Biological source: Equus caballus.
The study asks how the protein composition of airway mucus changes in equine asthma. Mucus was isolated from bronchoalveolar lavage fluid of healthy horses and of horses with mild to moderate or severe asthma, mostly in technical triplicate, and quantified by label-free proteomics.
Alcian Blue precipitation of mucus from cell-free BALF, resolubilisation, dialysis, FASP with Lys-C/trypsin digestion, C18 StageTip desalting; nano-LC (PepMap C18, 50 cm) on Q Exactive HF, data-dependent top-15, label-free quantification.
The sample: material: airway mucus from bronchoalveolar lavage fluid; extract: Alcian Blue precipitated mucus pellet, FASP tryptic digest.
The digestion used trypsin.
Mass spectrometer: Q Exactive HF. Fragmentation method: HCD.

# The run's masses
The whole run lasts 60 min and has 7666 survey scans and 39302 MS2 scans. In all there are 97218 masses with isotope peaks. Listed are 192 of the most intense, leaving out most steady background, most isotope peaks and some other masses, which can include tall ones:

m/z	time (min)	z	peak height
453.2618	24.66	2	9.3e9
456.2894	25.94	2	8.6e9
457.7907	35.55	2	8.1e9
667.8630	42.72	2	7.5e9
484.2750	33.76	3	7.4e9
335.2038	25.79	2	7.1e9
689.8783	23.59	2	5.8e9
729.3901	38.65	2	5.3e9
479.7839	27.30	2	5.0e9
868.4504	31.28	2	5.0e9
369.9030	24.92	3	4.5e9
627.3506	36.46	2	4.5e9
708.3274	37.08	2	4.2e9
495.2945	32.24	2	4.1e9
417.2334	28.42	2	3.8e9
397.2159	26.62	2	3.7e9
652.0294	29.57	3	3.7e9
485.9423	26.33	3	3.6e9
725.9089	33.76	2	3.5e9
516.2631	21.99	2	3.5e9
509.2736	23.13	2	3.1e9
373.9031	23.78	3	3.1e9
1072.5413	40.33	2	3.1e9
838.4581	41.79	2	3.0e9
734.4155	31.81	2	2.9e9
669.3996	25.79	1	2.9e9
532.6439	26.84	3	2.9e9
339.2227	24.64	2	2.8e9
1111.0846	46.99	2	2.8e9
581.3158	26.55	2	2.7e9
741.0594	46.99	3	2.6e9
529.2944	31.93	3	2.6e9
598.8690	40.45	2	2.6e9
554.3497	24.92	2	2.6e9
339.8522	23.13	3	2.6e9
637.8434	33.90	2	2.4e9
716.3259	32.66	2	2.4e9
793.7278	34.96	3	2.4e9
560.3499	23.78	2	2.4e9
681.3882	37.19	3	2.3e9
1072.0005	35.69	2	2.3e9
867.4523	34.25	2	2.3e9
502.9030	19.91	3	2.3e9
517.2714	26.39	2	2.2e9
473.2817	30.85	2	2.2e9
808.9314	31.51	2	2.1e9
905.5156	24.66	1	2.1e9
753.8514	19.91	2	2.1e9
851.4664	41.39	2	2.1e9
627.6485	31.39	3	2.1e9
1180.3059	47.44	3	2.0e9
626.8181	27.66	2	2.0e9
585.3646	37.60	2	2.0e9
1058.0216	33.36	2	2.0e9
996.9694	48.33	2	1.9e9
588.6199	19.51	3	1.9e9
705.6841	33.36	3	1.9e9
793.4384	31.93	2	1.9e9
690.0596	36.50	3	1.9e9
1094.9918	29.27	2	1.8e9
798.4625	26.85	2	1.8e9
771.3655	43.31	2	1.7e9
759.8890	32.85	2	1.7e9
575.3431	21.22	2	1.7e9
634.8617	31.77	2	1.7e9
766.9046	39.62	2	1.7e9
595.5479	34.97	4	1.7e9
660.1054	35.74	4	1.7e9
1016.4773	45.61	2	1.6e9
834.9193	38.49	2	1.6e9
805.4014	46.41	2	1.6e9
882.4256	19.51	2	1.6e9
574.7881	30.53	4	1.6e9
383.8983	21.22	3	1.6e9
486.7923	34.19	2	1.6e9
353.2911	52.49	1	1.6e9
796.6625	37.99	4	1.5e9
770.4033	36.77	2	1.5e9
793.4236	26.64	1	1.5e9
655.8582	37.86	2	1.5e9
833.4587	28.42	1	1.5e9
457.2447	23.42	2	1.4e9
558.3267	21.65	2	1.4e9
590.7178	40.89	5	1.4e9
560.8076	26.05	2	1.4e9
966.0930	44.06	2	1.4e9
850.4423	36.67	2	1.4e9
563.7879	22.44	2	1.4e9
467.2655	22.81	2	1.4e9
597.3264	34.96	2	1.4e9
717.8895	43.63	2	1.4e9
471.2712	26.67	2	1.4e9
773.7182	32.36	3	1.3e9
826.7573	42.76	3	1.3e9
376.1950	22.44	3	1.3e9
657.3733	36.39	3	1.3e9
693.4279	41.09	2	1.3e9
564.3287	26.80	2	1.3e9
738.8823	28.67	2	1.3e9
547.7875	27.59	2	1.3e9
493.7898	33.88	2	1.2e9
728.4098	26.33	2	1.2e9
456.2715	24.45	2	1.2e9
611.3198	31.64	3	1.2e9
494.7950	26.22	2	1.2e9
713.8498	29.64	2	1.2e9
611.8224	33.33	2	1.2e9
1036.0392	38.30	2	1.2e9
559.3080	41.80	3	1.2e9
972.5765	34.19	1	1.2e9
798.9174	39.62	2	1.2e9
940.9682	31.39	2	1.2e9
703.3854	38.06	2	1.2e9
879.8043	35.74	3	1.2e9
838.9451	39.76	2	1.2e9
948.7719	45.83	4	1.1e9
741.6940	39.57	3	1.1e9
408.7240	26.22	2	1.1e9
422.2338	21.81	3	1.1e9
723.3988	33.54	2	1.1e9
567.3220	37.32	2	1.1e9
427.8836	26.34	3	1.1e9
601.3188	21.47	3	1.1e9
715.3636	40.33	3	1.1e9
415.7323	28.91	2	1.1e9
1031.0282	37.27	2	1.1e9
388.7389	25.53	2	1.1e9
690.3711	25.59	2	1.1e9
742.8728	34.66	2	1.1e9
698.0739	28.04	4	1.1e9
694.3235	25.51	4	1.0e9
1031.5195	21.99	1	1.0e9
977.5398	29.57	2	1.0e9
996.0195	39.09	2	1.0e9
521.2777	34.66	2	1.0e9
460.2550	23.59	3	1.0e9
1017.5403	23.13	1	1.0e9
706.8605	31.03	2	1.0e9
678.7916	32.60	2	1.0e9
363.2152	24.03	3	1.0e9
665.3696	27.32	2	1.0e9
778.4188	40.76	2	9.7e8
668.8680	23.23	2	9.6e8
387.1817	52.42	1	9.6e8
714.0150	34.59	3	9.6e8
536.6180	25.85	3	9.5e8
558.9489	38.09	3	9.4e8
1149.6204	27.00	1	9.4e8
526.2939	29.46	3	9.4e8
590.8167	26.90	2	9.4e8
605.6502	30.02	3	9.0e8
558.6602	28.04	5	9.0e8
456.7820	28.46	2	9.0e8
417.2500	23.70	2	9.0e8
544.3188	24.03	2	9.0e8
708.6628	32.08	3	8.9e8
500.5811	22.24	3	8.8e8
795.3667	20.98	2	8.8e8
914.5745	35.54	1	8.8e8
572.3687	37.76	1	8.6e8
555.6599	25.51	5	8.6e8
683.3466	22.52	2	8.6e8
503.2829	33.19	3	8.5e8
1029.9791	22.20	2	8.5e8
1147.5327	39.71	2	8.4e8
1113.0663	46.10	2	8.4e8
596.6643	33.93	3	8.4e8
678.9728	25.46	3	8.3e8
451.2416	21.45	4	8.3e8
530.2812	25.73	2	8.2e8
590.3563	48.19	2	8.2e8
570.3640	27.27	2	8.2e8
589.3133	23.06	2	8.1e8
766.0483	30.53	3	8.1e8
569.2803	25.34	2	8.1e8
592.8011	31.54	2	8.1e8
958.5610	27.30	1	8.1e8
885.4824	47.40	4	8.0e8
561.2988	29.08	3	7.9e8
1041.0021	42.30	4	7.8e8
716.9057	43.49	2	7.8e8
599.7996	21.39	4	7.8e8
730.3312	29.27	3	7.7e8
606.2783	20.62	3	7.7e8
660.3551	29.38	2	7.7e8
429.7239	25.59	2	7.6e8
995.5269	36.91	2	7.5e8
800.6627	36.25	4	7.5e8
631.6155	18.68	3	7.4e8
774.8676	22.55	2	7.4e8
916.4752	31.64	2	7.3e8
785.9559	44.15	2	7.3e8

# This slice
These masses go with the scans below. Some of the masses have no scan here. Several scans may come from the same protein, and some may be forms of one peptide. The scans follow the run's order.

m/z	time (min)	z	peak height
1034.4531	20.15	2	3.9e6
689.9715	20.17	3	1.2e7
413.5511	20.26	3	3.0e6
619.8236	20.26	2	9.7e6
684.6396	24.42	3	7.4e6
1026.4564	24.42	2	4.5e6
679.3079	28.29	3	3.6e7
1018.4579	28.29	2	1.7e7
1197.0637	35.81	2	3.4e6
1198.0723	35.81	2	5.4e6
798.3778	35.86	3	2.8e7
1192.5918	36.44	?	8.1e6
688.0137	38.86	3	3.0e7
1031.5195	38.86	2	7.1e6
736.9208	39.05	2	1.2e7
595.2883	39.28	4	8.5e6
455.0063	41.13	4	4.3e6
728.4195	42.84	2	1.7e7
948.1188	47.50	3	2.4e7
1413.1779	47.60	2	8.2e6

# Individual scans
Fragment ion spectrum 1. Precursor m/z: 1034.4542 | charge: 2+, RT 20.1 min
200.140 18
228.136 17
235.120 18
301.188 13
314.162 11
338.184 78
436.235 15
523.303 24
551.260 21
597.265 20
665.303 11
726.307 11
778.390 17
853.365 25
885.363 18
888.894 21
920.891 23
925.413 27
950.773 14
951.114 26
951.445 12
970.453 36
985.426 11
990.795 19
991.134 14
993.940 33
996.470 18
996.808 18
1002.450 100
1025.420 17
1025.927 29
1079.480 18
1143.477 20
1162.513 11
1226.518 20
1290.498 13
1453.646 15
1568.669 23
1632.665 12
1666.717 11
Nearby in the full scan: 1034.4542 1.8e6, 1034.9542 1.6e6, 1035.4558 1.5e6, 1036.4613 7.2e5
Proposed sequence: NIAHDNLM[+15.9949]AM[+15.9949]AQESGDYR (very high)
From: C4a anaphylatoxin (LOC100059239, A0A9L0R7H5)
Ion assignments:
m/z 200.140: a2
m/z 228.136: b2
m/z 338.184: y2
m/z 436.235: b4
m/z 551.260: b5
m/z 597.265: y5
m/z 665.303: b6
m/z 726.307: y6
m/z 778.390: b7
m/z 853.365: y15-64^2
m/z 885.363: y15^2
m/z 888.894: y16-64^2
m/z 920.891: y16^2
m/z 925.413: b8
m/z 996.470: b9
m/z 1002.450: p-64^2
m/z 1025.927: p-17^2
m/z 1079.480: y10-64
m/z 1143.477: b10
m/z 1226.518: y11-64
m/z 1290.498: y11
m/z 1453.646: b13-18
m/z 1568.669: y14-64
m/z 1632.665: y14
m/z 1666.717: b16-64

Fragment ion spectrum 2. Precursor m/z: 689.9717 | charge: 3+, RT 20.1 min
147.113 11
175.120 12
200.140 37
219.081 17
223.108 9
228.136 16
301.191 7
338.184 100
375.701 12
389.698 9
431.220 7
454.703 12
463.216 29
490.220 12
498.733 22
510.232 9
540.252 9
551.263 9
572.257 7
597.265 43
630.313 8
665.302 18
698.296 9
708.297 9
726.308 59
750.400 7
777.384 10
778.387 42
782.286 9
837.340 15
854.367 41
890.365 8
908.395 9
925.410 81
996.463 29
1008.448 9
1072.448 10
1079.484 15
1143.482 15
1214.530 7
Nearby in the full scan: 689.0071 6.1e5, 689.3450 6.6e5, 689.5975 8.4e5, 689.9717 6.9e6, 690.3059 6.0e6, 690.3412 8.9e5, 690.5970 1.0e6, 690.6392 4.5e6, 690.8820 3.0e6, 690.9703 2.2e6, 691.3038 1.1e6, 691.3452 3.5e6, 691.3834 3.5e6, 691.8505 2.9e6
Same neutral mass as scan 1, in a different charge state and at about the same time. Shared peaks include scan 1's b2, b5, b6, b7, b9, y2, y5 and y6.
Proposed sequence: NIAHDNLM[+15.9949]AM[+15.9949]AQESGDYR (very high)
From: C4a anaphylatoxin (LOC100059239, A0A9L0R7H5)
Ion assignments:
m/z 175.120: y1
m/z 200.140: a2
m/z 219.081: internal M[+15.9949]A
m/z 228.136: b2
m/z 338.184: y2
m/z 389.698: b7^2
m/z 454.703: b8-17^2
m/z 463.216: b8^2
m/z 490.220: b9-17^2
m/z 498.733: b9^2
m/z 510.232: y4
m/z 551.263: b5
m/z 572.257: b10^2
m/z 597.265: y5
m/z 665.302: b6
m/z 708.297: y6-18
m/z 726.308: y6
m/z 778.387: b7
m/z 837.340: y7-17
m/z 854.367: y7
m/z 908.395: b8-17
m/z 996.463: b9
m/z 1008.448: y9-64
m/z 1072.448: y9
m/z 1079.484: y10-64
m/z 1214.530: b11

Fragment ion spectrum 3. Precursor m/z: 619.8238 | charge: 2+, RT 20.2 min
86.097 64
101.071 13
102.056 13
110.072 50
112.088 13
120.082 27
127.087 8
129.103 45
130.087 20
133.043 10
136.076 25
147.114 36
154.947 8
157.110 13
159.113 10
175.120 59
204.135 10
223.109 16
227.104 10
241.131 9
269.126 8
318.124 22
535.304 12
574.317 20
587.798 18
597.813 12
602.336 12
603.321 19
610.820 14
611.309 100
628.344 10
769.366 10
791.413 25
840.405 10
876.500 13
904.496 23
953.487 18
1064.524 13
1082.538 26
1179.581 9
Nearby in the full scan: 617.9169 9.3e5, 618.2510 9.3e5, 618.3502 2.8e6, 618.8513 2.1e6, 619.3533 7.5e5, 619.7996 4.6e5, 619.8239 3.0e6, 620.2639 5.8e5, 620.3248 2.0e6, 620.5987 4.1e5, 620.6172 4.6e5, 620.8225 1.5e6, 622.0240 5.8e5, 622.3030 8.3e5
Proposed sequence: REIAGTYLC[+57.0215]R (very high)
From: Intercellular adhesion molecule 1 (A0A9L0TK47)
Ion assignments:
m/z 86.097: immonium L/I
m/z 102.056: immonium E
m/z 112.088: immonium R-17
m/z 133.043: immonium C(cam)
m/z 136.076: immonium Y
m/z 157.110: y1-18
m/z 175.120: y1
m/z 269.126: b2-17
m/z 318.124: y2-17
m/z 610.820: p-18^2
m/z 611.309: y4
m/z 628.344: b6
m/z 769.366: y6
m/z 791.413: b7
m/z 840.405: y7
m/z 876.500: a8
m/z 904.496: b8
m/z 953.487: y8
m/z 1064.524: b9
m/z 1082.538: y9

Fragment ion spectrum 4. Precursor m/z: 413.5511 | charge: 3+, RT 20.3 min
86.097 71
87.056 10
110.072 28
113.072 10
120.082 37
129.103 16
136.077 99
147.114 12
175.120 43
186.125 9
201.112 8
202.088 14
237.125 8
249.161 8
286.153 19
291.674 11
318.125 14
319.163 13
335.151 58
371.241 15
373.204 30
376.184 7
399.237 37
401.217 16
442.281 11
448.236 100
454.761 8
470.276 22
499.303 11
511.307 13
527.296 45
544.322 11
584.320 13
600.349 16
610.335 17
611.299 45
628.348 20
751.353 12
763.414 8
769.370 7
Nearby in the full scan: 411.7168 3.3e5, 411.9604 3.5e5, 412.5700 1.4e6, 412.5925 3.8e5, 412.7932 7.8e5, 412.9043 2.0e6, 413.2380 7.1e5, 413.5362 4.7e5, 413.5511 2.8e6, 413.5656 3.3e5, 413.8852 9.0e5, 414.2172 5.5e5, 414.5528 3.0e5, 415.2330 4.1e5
Same neutral mass as scan 3, in a different charge state and at about the same time. The peaks in common include scan 3's b6, y1, y4 and y6.
Proposed sequence: REIAGTYLC[+57.0215]R (very high)
From: Intercellular adhesion molecule 1 (A0A9L0TK47)
Ion assignments:
m/z 86.097: immonium L/I
m/z 136.077: immonium Y
m/z 175.120: y1
m/z 286.153: b2
m/z 318.125: y2-17
m/z 335.151: y2
m/z 371.241: a3
m/z 376.184: y6-18^2
m/z 399.237: b3
m/z 442.281: a4
m/z 448.236: y3
m/z 470.276: b4
m/z 499.303: a5
m/z 527.296: b5
m/z 600.349: a6
m/z 610.335: b6-18
m/z 611.299: y4
m/z 628.348: b6
m/z 751.353: y6-18
m/z 769.370: y6

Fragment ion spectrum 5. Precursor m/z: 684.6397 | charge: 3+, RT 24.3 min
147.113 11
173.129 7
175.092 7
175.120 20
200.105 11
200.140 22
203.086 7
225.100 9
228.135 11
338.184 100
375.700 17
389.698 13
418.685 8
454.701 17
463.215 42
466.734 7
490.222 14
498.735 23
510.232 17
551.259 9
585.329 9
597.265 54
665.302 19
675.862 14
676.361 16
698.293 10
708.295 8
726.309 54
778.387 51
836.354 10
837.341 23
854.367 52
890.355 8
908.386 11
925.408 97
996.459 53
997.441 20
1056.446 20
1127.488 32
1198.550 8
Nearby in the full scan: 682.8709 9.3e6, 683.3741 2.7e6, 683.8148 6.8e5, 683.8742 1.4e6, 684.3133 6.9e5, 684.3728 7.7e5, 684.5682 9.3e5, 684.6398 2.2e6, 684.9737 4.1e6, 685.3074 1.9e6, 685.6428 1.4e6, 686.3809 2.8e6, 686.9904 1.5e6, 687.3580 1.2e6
Compared with scan 2, this peptide measures about 16.00 Da lighter. The peaks in common include that scan's b9, b9^2, y1, y2, y4, y5, y6 and y7. Shifted by that mass: that scan's y9 to 1056.446.
Proposed sequence: NIAHDNLM[+15.9949]AMAQESGDYR (very high)
From: C4a anaphylatoxin (LOC100059239, A0A9L0R7H5)
Ion assignments:
m/z 175.092: internal AM-28
m/z 175.120: y1
m/z 200.105: internal AQ
m/z 200.140: a2
m/z 203.086: internal AM
m/z 228.135: b2
m/z 338.184: y2
m/z 389.698: b7^2
m/z 418.685: y7-18^2
m/z 454.701: b8-17^2
m/z 463.215: b8^2
m/z 490.222: b9-17^2
m/z 498.735: b9^2
m/z 510.232: y4
m/z 551.259: b5
m/z 597.265: y5
m/z 665.302: b6
m/z 708.295: y6-18
m/z 726.309: y6
m/z 778.387: b7
m/z 836.354: y7-18
m/z 837.341: y7-17
m/z 854.367: y7
m/z 996.459: b9
m/z 1056.446: y9

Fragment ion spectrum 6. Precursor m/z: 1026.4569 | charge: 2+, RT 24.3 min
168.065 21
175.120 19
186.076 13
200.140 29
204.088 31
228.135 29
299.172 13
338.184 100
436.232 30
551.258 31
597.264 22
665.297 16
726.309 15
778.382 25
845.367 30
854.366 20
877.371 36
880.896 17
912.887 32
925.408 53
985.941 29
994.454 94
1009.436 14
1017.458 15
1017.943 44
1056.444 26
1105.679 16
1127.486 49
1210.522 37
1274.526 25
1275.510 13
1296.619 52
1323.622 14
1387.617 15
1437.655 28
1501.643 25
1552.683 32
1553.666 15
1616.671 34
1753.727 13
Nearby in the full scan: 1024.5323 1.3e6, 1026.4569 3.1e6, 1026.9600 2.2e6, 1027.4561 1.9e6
Same neutral mass as scan 5, in a different charge state and at about the same time. Recurring here: that scan's b6, b7, y1, y2, y5, y6, y7 and y9.
Proposed sequence: NIAHDNLM[+15.9949]AMAQESGDYR (very high)
From: C4a anaphylatoxin (LOC100059239, A0A9L0R7H5)
Ion assignments:
m/z 175.120: y1
m/z 200.140: a2
m/z 228.135: b2
m/z 299.172: b3
m/z 338.184: y2
m/z 436.232: b4
m/z 551.258: b5
m/z 597.264: y5
m/z 665.297: b6
m/z 726.309: y6
m/z 778.382: b7
m/z 845.367: y15-64^2
m/z 854.366: y7
m/z 877.371: y15^2
m/z 912.887: y16^2
m/z 925.408: b8
m/z 994.454: p-64^2
m/z 1017.458: p-18^2
m/z 1017.943: p-17^2
m/z 1056.444: y9
m/z 1127.486: b10
m/z 1210.522: y11-64
m/z 1274.526: y11
m/z 1387.617: y12
m/z 1437.655: y13-64
m/z 1501.643: y13
m/z 1552.683: y14-64
m/z 1616.671: y14
m/z 1753.727: y15

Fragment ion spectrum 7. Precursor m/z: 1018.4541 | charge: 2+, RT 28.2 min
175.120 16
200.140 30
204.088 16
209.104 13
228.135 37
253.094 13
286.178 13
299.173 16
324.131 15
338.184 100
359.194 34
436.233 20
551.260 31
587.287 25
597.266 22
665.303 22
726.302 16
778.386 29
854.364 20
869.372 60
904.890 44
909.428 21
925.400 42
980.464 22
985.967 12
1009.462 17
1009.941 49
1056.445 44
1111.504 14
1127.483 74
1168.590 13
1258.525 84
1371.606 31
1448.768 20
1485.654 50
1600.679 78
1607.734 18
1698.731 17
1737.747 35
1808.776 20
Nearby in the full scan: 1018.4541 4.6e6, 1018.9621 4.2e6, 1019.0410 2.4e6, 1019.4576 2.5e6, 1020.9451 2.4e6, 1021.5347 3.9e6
Compared with scan 5, the neutral mass is about 16.00 Da lighter. Recurring here: scan 5's b6, b7, y1, y2, y5, y6, y7 and y9. Moved by the same mass: scan 5's b9 to 980.464.
Proposed sequence: NIAHDNLMAMAQESGDYR (very high)
From: C4a anaphylatoxin (LOC100059239, A0A9L0R7H5)
Ion assignments:
m/z 175.120: y1
m/z 200.140: a2
m/z 209.104: internal AH
m/z 228.135: b2
m/z 253.094: internal HD
m/z 299.173: b3
m/z 324.131: internal AHD
m/z 338.184: y2
m/z 436.233: b4
m/z 551.260: b5
m/z 597.266: y5
m/z 665.303: b6
m/z 726.302: y6
m/z 778.386: b7
m/z 854.364: y7
m/z 869.372: y15^2
m/z 904.890: y16^2
m/z 909.428: b8
m/z 925.400: y8
m/z 980.464: b9
m/z 1009.941: p-17^2
m/z 1056.445: y9
m/z 1111.504: b10
m/z 1127.483: y10
m/z 1258.525: y11
m/z 1371.606: y12
m/z 1485.654: y13
m/z 1600.679: y14
m/z 1698.731: b16
m/z 1737.747: y15
m/z 1808.776: y16

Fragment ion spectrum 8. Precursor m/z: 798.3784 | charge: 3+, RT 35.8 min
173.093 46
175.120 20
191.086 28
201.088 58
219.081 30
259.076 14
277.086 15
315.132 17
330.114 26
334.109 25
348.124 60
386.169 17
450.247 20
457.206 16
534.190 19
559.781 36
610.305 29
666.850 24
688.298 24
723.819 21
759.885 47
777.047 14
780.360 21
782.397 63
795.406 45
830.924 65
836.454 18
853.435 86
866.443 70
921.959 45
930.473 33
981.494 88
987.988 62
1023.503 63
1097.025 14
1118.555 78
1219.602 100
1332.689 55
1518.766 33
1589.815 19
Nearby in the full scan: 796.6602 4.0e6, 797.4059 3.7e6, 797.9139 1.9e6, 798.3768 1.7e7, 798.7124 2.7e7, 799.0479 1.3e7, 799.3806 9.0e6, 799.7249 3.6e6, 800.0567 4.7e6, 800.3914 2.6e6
Proposed sequence: AEM[+15.9949]ADQAAAWLTHQAGFQGAFR (very high)
From: C4a anaphylatoxin (LOC100059239, A0A9L0R7H5)
Ion assignments:
m/z 173.093: a2
m/z 175.120: y1
m/z 191.086: internal M[+15.9949]A-28
m/z 201.088: b2
m/z 219.081: internal M[+15.9949]A
m/z 259.076: internal EM[+15.9949]-18
m/z 277.086: internal EM[+15.9949]
m/z 315.132: internal ADQ
m/z 330.114: b3-18
m/z 334.109: internal M[+15.9949]AD
m/z 348.124: b3
m/z 386.169: internal ADQA
m/z 450.247: y4
m/z 534.190: b5
m/z 559.781: y10^2
m/z 610.305: y11^2
m/z 666.850: y12^2
m/z 759.885: y13^2
m/z 777.047: p-64^3
m/z 782.397: y7
m/z 795.406: y14^2
m/z 830.924: y15^2
m/z 853.435: y8
m/z 866.443: y16^2
m/z 921.959: y17-17^2
m/z 930.473: y17^2
m/z 981.494: y9
m/z 987.988: y18^2
m/z 1023.503: y19^2
m/z 1097.025: y20^2
m/z 1118.555: y10
m/z 1219.602: y11
m/z 1332.689: y12
m/z 1518.766: y13
m/z 1589.815: y14

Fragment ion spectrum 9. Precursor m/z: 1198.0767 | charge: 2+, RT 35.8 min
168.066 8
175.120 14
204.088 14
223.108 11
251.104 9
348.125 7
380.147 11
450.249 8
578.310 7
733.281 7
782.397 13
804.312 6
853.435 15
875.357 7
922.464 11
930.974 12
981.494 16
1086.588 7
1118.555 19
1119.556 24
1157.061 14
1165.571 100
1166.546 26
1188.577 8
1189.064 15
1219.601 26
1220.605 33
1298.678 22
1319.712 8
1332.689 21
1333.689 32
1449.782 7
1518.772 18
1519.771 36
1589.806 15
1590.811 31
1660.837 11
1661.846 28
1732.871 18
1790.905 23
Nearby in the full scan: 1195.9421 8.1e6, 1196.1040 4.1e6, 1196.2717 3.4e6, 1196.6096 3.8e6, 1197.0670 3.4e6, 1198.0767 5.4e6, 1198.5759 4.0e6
Proposed sequence: AEM[+15.9949]ADQAAAWLTHQAGFQGAFR selected as M+2 (very high)
From: C4a anaphylatoxin (LOC100059239, A0A9L0R7H5)
Ion assignments:
m/z 175.120: y1
m/z 348.125: b3
m/z 450.249: y4
m/z 578.310: y5
m/z 733.281: b7
m/z 782.397: y7
m/z 853.435: y8
m/z 875.357: b9
m/z 981.494: y9
m/z 1118.555: y10
m/z 1119.556: y10+i
m/z 1219.601: y11
m/z 1220.605: y11+i
m/z 1332.689: y12
m/z 1333.689: y12+i
m/z 1518.772: y13
m/z 1519.771: y13+i
m/z 1589.806: y14
m/z 1590.811: y14+i
m/z 1660.837: y15
m/z 1661.846: y15+i

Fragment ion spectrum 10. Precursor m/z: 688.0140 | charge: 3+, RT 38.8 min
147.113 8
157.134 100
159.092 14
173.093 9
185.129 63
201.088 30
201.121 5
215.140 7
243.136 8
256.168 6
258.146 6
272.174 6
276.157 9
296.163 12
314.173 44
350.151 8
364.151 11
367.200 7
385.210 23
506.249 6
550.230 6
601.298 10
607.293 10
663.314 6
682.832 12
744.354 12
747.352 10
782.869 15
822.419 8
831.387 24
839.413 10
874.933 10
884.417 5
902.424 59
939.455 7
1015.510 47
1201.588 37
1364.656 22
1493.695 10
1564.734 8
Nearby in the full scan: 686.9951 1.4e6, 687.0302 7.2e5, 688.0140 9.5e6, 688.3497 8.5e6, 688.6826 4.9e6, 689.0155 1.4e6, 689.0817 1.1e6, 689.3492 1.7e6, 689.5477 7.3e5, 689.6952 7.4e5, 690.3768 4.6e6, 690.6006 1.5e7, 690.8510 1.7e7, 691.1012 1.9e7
Proposed sequence: ALEALAEYWIASHTTEEK (very high)
From: C4a anaphylatoxin (LOC100059239, A0A9L0R7H5)
Ion assignments:
m/z 147.113: y1
m/z 157.134: a2
m/z 159.092: immonium W
m/z 173.093: internal EA-28
m/z 185.129: b2
m/z 201.088: internal EA
m/z 215.140: internal LE-28
m/z 243.136: internal LE
m/z 256.168: internal ALA
m/z 258.146: y2-18
m/z 276.157: y2
m/z 296.163: b3-18
m/z 314.173: b3
m/z 350.151: internal YW
m/z 364.151: internal AEY
m/z 367.200: b4-18
m/z 385.210: b4
m/z 506.249: y4
m/z 550.230: internal AEYW
m/z 601.298: y10^2
m/z 607.293: y5
m/z 682.832: y11^2
m/z 744.354: y6
m/z 747.352: y12^2
m/z 782.869: y13^2
m/z 831.387: y7
m/z 839.413: y14^2
m/z 874.933: y15^2
m/z 884.417: y8-18
m/z 902.424: y8
m/z 939.455: y16^2
m/z 1015.510: y9
m/z 1201.588: y10
m/z 1364.656: y11
m/z 1493.695: y12
m/z 1564.734: y13

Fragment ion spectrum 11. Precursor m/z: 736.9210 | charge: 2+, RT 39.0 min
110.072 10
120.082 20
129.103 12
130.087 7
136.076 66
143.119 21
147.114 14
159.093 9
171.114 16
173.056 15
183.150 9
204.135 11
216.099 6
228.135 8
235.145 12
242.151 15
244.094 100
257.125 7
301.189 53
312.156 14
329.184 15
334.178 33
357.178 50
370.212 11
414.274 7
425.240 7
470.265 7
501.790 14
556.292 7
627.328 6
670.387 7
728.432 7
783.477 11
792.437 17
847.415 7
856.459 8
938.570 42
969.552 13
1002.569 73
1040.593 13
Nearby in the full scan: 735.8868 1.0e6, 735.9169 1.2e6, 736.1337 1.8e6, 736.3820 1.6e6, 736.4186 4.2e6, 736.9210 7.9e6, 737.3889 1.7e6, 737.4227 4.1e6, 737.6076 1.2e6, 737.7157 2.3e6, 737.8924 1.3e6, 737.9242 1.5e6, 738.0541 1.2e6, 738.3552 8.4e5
Proposed sequence: DGALLPIGTQM[+15.9949]LVK selected as M+1 (high)
From: Intercellular adhesion molecule 1 (A0A9L0TK47)
Ion assignments:
m/z 129.103: y1-18
m/z 130.087: y1-17
m/z 147.114: y1
m/z 173.056: b2
m/z 216.099: a3
m/z 242.151: internal GAL
m/z 244.094: b3
m/z 329.184: a4
m/z 357.178: b4
m/z 470.265: b5
m/z 501.790: y9^2
m/z 670.387: y13-17^2
m/z 728.432: y7-64
m/z 792.437: y7
m/z 938.570: y9-64
m/z 1002.569: y9

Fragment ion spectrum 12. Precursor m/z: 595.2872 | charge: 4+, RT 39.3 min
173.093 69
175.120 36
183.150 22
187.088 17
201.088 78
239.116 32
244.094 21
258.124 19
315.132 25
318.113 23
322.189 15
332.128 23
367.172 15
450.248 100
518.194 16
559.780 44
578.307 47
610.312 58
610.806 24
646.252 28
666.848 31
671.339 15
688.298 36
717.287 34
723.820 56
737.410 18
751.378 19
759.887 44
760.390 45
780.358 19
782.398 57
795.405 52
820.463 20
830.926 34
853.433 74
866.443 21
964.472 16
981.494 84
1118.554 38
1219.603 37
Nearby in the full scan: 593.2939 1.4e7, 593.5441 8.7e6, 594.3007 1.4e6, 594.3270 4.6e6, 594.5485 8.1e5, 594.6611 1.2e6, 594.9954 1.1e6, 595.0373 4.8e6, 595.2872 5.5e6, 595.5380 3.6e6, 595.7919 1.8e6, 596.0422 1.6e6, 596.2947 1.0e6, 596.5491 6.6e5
Proposed sequence: AEMADQAAAWLTHQAGFQGAFR selected as M+1 (very high)
From: C4a anaphylatoxin (LOC100059239, A0A9L0R7H5)
Ion assignments:
m/z 173.093: a2
m/z 175.120: y1
m/z 201.088: b2
m/z 239.116: internal TH
m/z 244.094: internal DQ
m/z 258.124: internal AW
m/z 315.132: internal ADQ
m/z 318.113: internal MAD
m/z 322.189: y2
m/z 332.128: b3
m/z 367.172: internal THQ
m/z 450.248: y4
m/z 518.194: b5
m/z 559.780: y10^2
m/z 578.307: y5
m/z 646.252: b6
m/z 666.848: y12^2
m/z 717.287: b7
m/z 751.378: y13-17^2
m/z 759.887: y13^2
m/z 760.390: y13^2+i
m/z 782.398: y7
m/z 795.405: y14^2
m/z 830.926: y15^2
m/z 853.433: y8
m/z 866.443: y16^2
m/z 964.472: y9-17
m/z 981.494: y9
m/z 1118.554: y10
m/z 1219.603: y11

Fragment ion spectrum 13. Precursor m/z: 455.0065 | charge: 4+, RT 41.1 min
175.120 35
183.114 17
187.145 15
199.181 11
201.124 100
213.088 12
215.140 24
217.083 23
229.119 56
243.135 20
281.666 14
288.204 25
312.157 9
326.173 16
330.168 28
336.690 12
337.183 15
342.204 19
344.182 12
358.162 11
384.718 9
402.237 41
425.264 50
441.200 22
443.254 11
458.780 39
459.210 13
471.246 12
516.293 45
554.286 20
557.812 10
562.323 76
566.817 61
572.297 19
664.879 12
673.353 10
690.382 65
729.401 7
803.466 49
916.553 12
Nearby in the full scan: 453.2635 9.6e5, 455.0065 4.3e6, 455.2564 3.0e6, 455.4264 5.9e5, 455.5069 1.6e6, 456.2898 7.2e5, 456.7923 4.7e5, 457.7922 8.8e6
Proposed sequence: LDLETLTDILQHHIR (very high)
From: Arylamine N-acetyltransferase 1 (LOC100049837, F6TPL7)
Ion assignments:
m/z 175.120: y1
m/z 187.145: internal TL-28
m/z 201.124: a2
m/z 215.140: internal TL
m/z 217.083: internal TD
m/z 229.119: b2
m/z 243.135: internal LE
m/z 281.666: y4^2
m/z 288.204: y2
m/z 312.157: internal LTD-18
m/z 326.173: internal LET-18
m/z 330.168: internal LTD
m/z 337.183: y5-17^2
m/z 342.204: b3
m/z 344.182: internal LET
m/z 358.162: internal DLE
m/z 402.237: y6^2
m/z 425.264: y3
m/z 443.254: a4
m/z 458.780: y7^2
m/z 459.210: internal DLET
m/z 471.246: b4
m/z 516.293: y8^2
m/z 554.286: b5-18
m/z 557.812: y9-18^2
m/z 562.323: y4
m/z 566.817: y9^2
m/z 572.297: b5
m/z 664.879: y11-18^2
m/z 673.353: y5-17
m/z 690.382: y5
m/z 729.401: y12-18^2
m/z 803.466: y6
m/z 916.553: y7

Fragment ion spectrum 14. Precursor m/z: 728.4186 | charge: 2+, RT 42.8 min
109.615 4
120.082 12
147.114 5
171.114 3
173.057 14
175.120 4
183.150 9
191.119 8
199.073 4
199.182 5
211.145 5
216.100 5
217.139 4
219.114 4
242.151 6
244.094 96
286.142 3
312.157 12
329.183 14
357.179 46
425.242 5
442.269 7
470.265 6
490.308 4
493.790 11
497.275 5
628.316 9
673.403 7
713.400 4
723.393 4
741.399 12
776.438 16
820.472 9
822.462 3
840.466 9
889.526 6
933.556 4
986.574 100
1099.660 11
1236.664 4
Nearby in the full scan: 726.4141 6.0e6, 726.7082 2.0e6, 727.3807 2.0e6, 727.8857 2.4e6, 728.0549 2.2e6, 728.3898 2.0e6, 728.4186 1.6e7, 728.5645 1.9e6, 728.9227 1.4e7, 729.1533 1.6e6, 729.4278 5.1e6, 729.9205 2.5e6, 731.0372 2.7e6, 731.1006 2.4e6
Proposed sequence: DGALLPIGTQMLVK (very high)
From: Intercellular adhesion molecule 1 (A0A9L0TK47)
Ion assignments:
m/z 147.114: y1
m/z 171.114: internal IG
m/z 173.057: b2
m/z 183.150: internal LP-28
m/z 211.145: internal LP
m/z 216.100: a3
m/z 242.151: internal GAL
m/z 244.094: b3
m/z 329.183: a4
m/z 357.179: b4
m/z 442.269: a5
m/z 470.265: b5
m/z 490.308: y4
m/z 493.790: y9^2
m/z 497.275: internal PIGTQ
m/z 628.316: internal PIGTQM
m/z 776.438: y7
m/z 889.526: y8
m/z 986.574: y9
m/z 1099.660: y10

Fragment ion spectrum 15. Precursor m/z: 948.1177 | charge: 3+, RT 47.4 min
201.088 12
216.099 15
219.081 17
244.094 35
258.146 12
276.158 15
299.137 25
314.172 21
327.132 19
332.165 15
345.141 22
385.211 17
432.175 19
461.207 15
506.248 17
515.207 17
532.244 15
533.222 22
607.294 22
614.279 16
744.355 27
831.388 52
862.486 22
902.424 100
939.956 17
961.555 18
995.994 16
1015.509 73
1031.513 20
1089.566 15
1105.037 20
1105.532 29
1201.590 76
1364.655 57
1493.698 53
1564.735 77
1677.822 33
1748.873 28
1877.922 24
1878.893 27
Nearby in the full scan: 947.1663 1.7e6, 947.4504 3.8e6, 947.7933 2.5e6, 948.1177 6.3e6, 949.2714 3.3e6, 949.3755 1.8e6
Proposed sequence: STQDTVM[+15.9949]ALEALAEYWIASHTTEEK selected as M+2 (very high)
From: C4a anaphylatoxin (LOC100059239, A0A9L0R7H5)
Ion assignments:
m/z 201.088: internal EA
m/z 216.099: internal QD-28
m/z 219.081: internal M[+15.9949]A
m/z 244.094: internal QD
m/z 258.146: y2-18
m/z 276.158: y2
m/z 299.137: b3-18
m/z 314.172: internal ALE
m/z 327.132: internal TQD-18
m/z 332.165: internal M[+15.9949]AL
m/z 345.141: internal TQD
m/z 385.211: internal ALEA
m/z 432.175: b4
m/z 461.207: internal M[+15.9949]ALE
m/z 506.248: y4
m/z 515.207: b5-18
m/z 533.222: b5
m/z 607.294: y5
m/z 614.279: b6-18
m/z 744.355: y6
m/z 831.388: y7
m/z 902.424: y8
m/z 995.994: y17^2
m/z 1015.509: y9
m/z 1031.513: y18^2
m/z 1105.037: y19^2
m/z 1105.532: y19^2+i
m/z 1201.590: y10
m/z 1364.655: y11
m/z 1493.698: y12
m/z 1564.735: y13
m/z 1677.822: y14

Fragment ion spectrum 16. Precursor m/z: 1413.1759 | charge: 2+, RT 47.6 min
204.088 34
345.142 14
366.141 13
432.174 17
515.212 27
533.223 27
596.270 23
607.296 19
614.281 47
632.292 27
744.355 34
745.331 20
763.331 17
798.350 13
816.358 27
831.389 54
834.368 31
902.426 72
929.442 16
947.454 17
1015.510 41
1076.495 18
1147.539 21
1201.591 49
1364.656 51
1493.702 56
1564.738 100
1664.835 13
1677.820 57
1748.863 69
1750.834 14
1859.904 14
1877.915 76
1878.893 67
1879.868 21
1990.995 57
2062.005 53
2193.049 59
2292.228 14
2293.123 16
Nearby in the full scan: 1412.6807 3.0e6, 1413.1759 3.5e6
Proposed sequence: STQDTVMALEALAEYWIASHTTEEK selected as M+1 (very high)
From: C4a anaphylatoxin (LOC100059239, A0A9L0R7H5)
Ion assignments:
m/z 345.142: internal TQD
m/z 432.174: b4
m/z 515.212: b5-18
m/z 533.223: b5
m/z 607.296: y5
m/z 614.281: b6-18
m/z 632.292: b6
m/z 744.355: y6
m/z 763.331: b7
m/z 816.358: b8-18
m/z 831.389: y7
m/z 834.368: b8
m/z 902.426: y8
m/z 929.442: b9-18
m/z 947.454: b9
m/z 1015.510: y9
m/z 1076.495: b10
m/z 1147.539: b11
m/z 1201.591: y10
m/z 1364.656: y11
m/z 1493.702: y12
m/z 1564.738: y13
m/z 1677.820: y14
m/z 1748.863: y15
m/z 1859.904: y16-18
m/z 1877.915: y16
m/z 1990.995: y17
m/z 2062.005: y18
m/z 2193.049: y19

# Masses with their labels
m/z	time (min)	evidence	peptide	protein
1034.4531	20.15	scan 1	NIAHDNLM[+15.9949]AM[+15.9949]AQESGDYR	C4a anaphylatoxin (A0A9L0R7H5)
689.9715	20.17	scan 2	NIAHDNLM[+15.9949]AM[+15.9949]AQESGDYR	C4a anaphylatoxin (A0A9L0R7H5)
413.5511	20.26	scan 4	REIAGTYLC[+57.0215]R	Intercellular adhesion molecule 1 (A0A9L0TK47)
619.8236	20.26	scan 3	REIAGTYLC[+57.0215]R	Intercellular adhesion molecule 1 (A0A9L0TK47)
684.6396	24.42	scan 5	NIAHDNLM[+15.9949]AMAQESGDYR	C4a anaphylatoxin (A0A9L0R7H5)
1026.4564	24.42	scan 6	NIAHDNLM[+15.9949]AMAQESGDYR	C4a anaphylatoxin (A0A9L0R7H5)
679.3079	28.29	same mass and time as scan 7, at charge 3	NIAHDNLMAMAQESGDYR	C4a anaphylatoxin (A0A9L0R7H5)
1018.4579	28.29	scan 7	NIAHDNLMAMAQESGDYR	C4a anaphylatoxin (A0A9L0R7H5)
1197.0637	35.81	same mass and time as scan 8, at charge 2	AEM[+15.9949]ADQAAAWLTHQAGFQGAFR	C4a anaphylatoxin (A0A9L0R7H5)
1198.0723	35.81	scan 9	AEM[+15.9949]ADQAAAWLTHQAGFQGAFR selected as M+2	C4a anaphylatoxin (A0A9L0R7H5)
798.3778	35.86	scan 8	AEM[+15.9949]ADQAAAWLTHQAGFQGAFR	C4a anaphylatoxin (A0A9L0R7H5)
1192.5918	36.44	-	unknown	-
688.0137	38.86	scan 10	ALEALAEYWIASHTTEEK	C4a anaphylatoxin (A0A9L0R7H5)
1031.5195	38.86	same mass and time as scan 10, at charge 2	ALEALAEYWIASHTTEEK	C4a anaphylatoxin (A0A9L0R7H5)
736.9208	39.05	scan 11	DGALLPIGTQM[+15.9949]LVK selected as M+1	Intercellular adhesion molecule 1 (A0A9L0TK47)
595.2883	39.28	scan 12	AEMADQAAAWLTHQAGFQGAFR selected as M+1	C4a anaphylatoxin (A0A9L0R7H5)
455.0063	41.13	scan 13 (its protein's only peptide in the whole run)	LDLETLTDILQHHIR	Arylamine N-acetyltransferase 1 (F6TPL7) (rests on one peptide)
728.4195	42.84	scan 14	DGALLPIGTQMLVK	Intercellular adhesion molecule 1 (A0A9L0TK47)
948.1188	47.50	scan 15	STQDTVM[+15.9949]ALEALAEYWIASHTTEEK selected as M+2	C4a anaphylatoxin (A0A9L0R7H5)
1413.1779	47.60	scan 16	STQDTVMALEALAEYWIASHTTEEK selected as M+1	C4a anaphylatoxin (A0A9L0R7H5)

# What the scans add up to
- Scans 1, 2, 5, 6, 7, 8, 9, 10, 12, 15 and 16: 4 peptides of C4a anaphylatoxin (LOC100059239, A0A9L0R7H5). These scans cover residues 1211-1228 and 1279-1325 of its 1744 residues.
- Scans 3, 4, 11 and 14: 2 peptides of Intercellular adhesion molecule 1 (A0A9L0TK47). These scans cover residues 632-655 of its 730 residues.